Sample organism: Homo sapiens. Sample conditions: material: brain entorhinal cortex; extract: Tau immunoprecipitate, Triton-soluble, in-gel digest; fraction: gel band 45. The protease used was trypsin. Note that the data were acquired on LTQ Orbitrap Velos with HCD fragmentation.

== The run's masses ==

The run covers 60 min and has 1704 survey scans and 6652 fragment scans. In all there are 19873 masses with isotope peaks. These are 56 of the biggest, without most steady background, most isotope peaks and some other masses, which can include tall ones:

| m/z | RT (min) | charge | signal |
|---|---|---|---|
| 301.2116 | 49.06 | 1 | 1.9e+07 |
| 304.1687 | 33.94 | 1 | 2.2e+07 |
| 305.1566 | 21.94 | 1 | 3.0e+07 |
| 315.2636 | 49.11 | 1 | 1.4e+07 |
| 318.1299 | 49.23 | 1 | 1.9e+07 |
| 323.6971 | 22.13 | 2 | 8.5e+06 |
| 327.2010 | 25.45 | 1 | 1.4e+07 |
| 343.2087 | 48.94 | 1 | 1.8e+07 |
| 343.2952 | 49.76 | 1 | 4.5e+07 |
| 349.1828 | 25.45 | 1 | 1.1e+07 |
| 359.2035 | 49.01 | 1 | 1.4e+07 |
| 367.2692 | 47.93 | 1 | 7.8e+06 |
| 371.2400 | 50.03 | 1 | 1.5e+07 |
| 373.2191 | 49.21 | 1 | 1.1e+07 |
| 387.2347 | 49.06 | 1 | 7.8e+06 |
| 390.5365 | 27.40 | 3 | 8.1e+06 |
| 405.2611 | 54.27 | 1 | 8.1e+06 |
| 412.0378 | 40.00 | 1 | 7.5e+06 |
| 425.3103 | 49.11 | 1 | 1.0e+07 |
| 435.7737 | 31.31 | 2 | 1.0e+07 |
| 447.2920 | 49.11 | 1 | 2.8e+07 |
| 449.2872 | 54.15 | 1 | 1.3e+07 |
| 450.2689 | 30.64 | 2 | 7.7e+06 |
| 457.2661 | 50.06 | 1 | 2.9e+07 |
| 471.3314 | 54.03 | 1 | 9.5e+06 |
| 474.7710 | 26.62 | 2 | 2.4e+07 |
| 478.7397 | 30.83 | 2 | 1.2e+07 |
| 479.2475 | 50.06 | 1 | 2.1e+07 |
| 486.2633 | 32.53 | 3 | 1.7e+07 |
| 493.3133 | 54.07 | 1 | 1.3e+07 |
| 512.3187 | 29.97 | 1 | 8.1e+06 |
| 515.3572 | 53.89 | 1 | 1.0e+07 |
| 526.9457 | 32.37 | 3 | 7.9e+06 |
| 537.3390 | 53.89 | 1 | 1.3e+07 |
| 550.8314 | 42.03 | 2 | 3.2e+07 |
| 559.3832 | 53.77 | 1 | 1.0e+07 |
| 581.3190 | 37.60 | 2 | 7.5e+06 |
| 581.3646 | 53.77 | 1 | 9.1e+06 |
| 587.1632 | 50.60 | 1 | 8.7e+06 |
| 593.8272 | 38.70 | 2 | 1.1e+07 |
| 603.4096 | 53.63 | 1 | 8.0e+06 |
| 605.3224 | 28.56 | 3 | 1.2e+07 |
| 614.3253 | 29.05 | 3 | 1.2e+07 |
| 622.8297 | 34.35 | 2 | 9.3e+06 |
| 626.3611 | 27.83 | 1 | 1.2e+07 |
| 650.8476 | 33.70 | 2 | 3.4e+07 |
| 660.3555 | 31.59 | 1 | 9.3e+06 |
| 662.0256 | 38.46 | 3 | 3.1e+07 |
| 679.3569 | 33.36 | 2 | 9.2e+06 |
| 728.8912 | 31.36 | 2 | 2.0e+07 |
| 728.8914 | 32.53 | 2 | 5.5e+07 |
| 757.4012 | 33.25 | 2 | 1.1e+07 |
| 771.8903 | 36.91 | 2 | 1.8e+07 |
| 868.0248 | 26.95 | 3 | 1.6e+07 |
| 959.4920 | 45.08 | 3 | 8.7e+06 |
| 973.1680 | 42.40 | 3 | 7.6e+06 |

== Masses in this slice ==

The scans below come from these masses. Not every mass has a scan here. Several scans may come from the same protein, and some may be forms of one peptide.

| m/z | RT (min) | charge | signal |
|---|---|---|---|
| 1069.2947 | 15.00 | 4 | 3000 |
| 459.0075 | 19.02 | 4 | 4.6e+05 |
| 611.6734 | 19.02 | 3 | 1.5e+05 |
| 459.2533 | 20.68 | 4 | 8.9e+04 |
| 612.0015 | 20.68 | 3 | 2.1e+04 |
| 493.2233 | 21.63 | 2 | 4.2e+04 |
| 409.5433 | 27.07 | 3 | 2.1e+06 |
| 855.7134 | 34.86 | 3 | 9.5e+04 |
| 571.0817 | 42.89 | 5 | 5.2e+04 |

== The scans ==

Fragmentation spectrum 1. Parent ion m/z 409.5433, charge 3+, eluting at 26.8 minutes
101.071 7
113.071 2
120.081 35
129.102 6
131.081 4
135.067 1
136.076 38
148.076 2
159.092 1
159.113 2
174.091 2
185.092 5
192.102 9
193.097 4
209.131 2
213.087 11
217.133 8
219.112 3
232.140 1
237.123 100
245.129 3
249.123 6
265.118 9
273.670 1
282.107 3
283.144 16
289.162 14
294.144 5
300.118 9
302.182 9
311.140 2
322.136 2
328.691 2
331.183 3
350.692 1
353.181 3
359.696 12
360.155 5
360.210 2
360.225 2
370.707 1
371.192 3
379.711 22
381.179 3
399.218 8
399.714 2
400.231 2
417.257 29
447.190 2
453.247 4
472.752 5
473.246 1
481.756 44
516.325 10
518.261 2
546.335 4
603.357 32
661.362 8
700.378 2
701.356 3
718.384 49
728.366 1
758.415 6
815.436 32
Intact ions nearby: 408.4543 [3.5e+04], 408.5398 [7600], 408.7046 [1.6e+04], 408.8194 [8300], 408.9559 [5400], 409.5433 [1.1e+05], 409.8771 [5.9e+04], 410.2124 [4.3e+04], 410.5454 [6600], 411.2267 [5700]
Call: unidentified

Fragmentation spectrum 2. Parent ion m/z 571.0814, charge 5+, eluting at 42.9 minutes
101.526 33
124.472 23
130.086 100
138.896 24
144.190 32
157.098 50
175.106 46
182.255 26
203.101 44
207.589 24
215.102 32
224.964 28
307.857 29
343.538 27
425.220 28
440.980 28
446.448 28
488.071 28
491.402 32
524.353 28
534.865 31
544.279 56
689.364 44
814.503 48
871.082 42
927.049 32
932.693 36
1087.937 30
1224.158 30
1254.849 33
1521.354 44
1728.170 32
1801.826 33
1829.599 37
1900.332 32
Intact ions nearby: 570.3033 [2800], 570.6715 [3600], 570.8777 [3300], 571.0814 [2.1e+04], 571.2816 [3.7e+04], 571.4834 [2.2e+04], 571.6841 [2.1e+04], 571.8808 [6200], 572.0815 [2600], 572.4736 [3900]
Call: none found

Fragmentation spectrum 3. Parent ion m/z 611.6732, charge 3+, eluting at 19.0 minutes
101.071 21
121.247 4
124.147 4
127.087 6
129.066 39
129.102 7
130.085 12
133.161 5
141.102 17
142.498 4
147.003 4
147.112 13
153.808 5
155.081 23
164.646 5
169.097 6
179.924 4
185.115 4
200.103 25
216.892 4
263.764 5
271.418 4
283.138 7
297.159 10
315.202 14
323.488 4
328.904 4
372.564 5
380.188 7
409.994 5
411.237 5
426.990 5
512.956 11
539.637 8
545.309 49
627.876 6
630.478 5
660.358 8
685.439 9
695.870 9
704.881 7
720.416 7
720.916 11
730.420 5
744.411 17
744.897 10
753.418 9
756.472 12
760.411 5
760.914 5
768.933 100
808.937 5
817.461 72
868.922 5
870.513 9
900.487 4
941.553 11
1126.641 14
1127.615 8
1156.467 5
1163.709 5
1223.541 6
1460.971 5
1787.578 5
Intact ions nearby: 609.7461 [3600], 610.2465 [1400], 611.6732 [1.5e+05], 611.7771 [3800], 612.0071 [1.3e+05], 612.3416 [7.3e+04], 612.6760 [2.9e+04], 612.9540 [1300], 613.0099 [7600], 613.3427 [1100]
Call: GAAPPGQKGQANATRIPAK (99%)
Source protein: Microtubule-associated protein tau (MAPT, P10636)
Fragment matches:
mz,ion
147.112,y1
315.202,y3
685.439,y6
756.472,y7
870.513,y8
941.553,y9
1126.641,y11
627.876,y12^2
720.416,y14^2
768.933,y15^2
817.461,y16^2
545.309,y16^3
129.066,b2
200.103,b3
297.159,b4
129.102,y1-H2O
130.085,y1-NH3
760.411,y15-NH3^2
808.937,y16-NH3^2
101.071,a2
127.087,int. PG-CO
141.102,int. AP-CO
155.081,int. PG
169.097,int. AP
283.138,int. PGQ
411.237,int. PGQK
720.916,y14^2+i
760.914,y15-NH3^2+i

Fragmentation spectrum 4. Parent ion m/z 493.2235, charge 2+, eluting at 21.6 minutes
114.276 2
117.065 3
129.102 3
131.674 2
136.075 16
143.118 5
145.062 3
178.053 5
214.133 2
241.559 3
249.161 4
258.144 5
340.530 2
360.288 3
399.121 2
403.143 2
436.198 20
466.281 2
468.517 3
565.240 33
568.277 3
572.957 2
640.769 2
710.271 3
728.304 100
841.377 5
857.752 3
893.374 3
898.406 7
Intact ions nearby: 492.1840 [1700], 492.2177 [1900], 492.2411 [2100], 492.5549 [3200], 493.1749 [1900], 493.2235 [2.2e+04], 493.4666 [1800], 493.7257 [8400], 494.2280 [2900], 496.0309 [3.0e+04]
Call: SGIYETRC[+57.0215] (99%)
Source protein: AP-2 complex subunit mu (AP2M1, Q96CW1)
Fragment matches:
mz,ion
436.198,y3
565.240,y4
728.304,y5
841.377,y6
898.406,y7
145.062,b2
258.144,b3
117.065,a2
136.075,imm(Y)

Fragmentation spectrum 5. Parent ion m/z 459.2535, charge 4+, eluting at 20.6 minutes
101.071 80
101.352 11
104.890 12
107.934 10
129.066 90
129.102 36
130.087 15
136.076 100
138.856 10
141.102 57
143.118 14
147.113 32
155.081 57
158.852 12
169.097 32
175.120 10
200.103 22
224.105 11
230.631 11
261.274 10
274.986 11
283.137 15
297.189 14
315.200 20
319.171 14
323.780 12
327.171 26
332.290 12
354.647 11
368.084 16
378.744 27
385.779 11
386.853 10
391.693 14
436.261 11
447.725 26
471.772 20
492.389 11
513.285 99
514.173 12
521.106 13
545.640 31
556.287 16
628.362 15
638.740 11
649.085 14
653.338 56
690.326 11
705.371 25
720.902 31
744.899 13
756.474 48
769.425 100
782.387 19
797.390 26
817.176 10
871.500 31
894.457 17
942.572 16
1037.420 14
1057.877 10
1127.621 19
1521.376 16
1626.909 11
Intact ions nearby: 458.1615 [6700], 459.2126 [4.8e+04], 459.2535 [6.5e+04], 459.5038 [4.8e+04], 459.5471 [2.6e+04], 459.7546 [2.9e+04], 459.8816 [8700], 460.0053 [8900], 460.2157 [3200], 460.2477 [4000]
Relative to scan 3, the neutral mass is about 0.99 Da heavier. Shared peaks include that scan's b2, b3, y1, y3 and y7. Shifted by that mass, divided by the ion's charge: that scan's y8 to 871.500, y11 to 1127.621, y12^2 to 628.362, y14^2 to 720.902, y15^2 to 769.425.
Call: GAAPPGQKGQAN[+0.9840]ATRIPAK (99%)
Source protein: Microtubule-associated protein tau (MAPT, P10636)
Fragment matches:
mz,ion
147.113,y1
315.200,y3
756.474,y7
378.744,y7^2
871.500,y8
436.261,y8^2
471.772,y9^2
1127.621,y11
628.362,y12^2
720.902,y14^2
769.425,y15^2
513.285,y15^3
545.640,y16^3
129.066,b2
200.103,b3
129.102,y1-H2O
130.087,y1-NH3
101.071,a2
141.102,int. AP-CO
155.081,int. PG
169.097,int. AP

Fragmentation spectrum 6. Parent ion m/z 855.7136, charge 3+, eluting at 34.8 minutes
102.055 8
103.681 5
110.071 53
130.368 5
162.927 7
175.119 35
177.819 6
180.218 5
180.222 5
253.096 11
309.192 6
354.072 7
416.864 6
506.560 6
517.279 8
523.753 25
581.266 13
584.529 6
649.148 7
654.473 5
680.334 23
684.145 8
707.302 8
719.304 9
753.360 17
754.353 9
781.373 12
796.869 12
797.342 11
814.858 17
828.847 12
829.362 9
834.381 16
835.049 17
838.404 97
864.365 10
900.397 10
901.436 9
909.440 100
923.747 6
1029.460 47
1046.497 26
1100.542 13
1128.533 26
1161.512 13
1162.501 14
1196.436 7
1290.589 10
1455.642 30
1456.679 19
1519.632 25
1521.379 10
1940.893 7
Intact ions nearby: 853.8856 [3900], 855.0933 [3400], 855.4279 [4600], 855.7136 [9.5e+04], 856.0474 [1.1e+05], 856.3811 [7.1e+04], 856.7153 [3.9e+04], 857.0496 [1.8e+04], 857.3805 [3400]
Call: [+42.0106]-AEPRQEFEVM[+15.9949]EDHAGTYGLGDR (99%)
Source protein: Microtubule-associated protein tau (MAPT, P10636)
Fragment matches:
mz,ion
175.119,y1
680.334,y6
781.373,y7
838.404,y8
909.440,y9
1046.497,y10
523.753,y10^2
581.266,y11^2
719.304,y13^2
1029.460,b8
1128.533,b9
1519.632,b12
828.847,b13^2
864.365,b14^2
1455.642,b12-CH4SO
834.381,precursor-CH4SO^3
102.055,imm(E)
110.071,imm(H)

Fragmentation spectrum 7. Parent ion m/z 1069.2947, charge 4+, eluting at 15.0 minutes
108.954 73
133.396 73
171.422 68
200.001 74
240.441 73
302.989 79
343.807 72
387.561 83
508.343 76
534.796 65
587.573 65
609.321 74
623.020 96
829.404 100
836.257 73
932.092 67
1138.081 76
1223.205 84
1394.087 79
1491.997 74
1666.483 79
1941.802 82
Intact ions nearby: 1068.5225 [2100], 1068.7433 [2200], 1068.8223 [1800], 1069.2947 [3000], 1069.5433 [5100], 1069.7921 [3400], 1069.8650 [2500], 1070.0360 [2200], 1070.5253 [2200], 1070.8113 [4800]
Call: PLPSSNIHRPKPSRPTPGNTSKQGDPSKNSM[+15.9949]TLDLNSSSK (25%); else EVAGTLSPHVETTFSTEPTGLVLSTVMDRVVAENITQTSR via the M+1 peak (25%)
More than one sequence is compatible with the scan.
Fragment matches (first sequence):
mz,ion
829.404,b8-NH3

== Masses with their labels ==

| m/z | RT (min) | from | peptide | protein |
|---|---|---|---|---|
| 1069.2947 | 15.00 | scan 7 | PLPSSNIHRPKPSRPTPGNTSKQGDPSKNSM[+15.9949]TLDLNSSSK (only a guess) | - |
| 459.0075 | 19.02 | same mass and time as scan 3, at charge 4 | GAAPPGQKGQANATRIPAK | MAPT |
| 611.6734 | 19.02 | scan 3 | GAAPPGQKGQANATRIPAK | MAPT |
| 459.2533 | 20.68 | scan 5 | GAAPPGQKGQAN[+0.9840]ATRIPAK | MAPT |
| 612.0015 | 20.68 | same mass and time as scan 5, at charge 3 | GAAPPGQKGQAN[+0.9840]ATRIPAK | MAPT |
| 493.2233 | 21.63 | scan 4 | SGIYETRC[+57.0215] | AP2M1 |
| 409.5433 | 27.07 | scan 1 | not assigned | - |
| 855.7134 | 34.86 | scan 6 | [+42.0106]-AEPRQEFEVM[+15.9949]EDHAGTYGLGDR | MAPT |
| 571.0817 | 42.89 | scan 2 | not assigned | - |

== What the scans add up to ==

- Scans 3, 5 and 6: 2 peptides of Microtubule-associated protein tau (MAPT, P10636). These scans cover residues 2-23 and 473-491 of its 758 residues.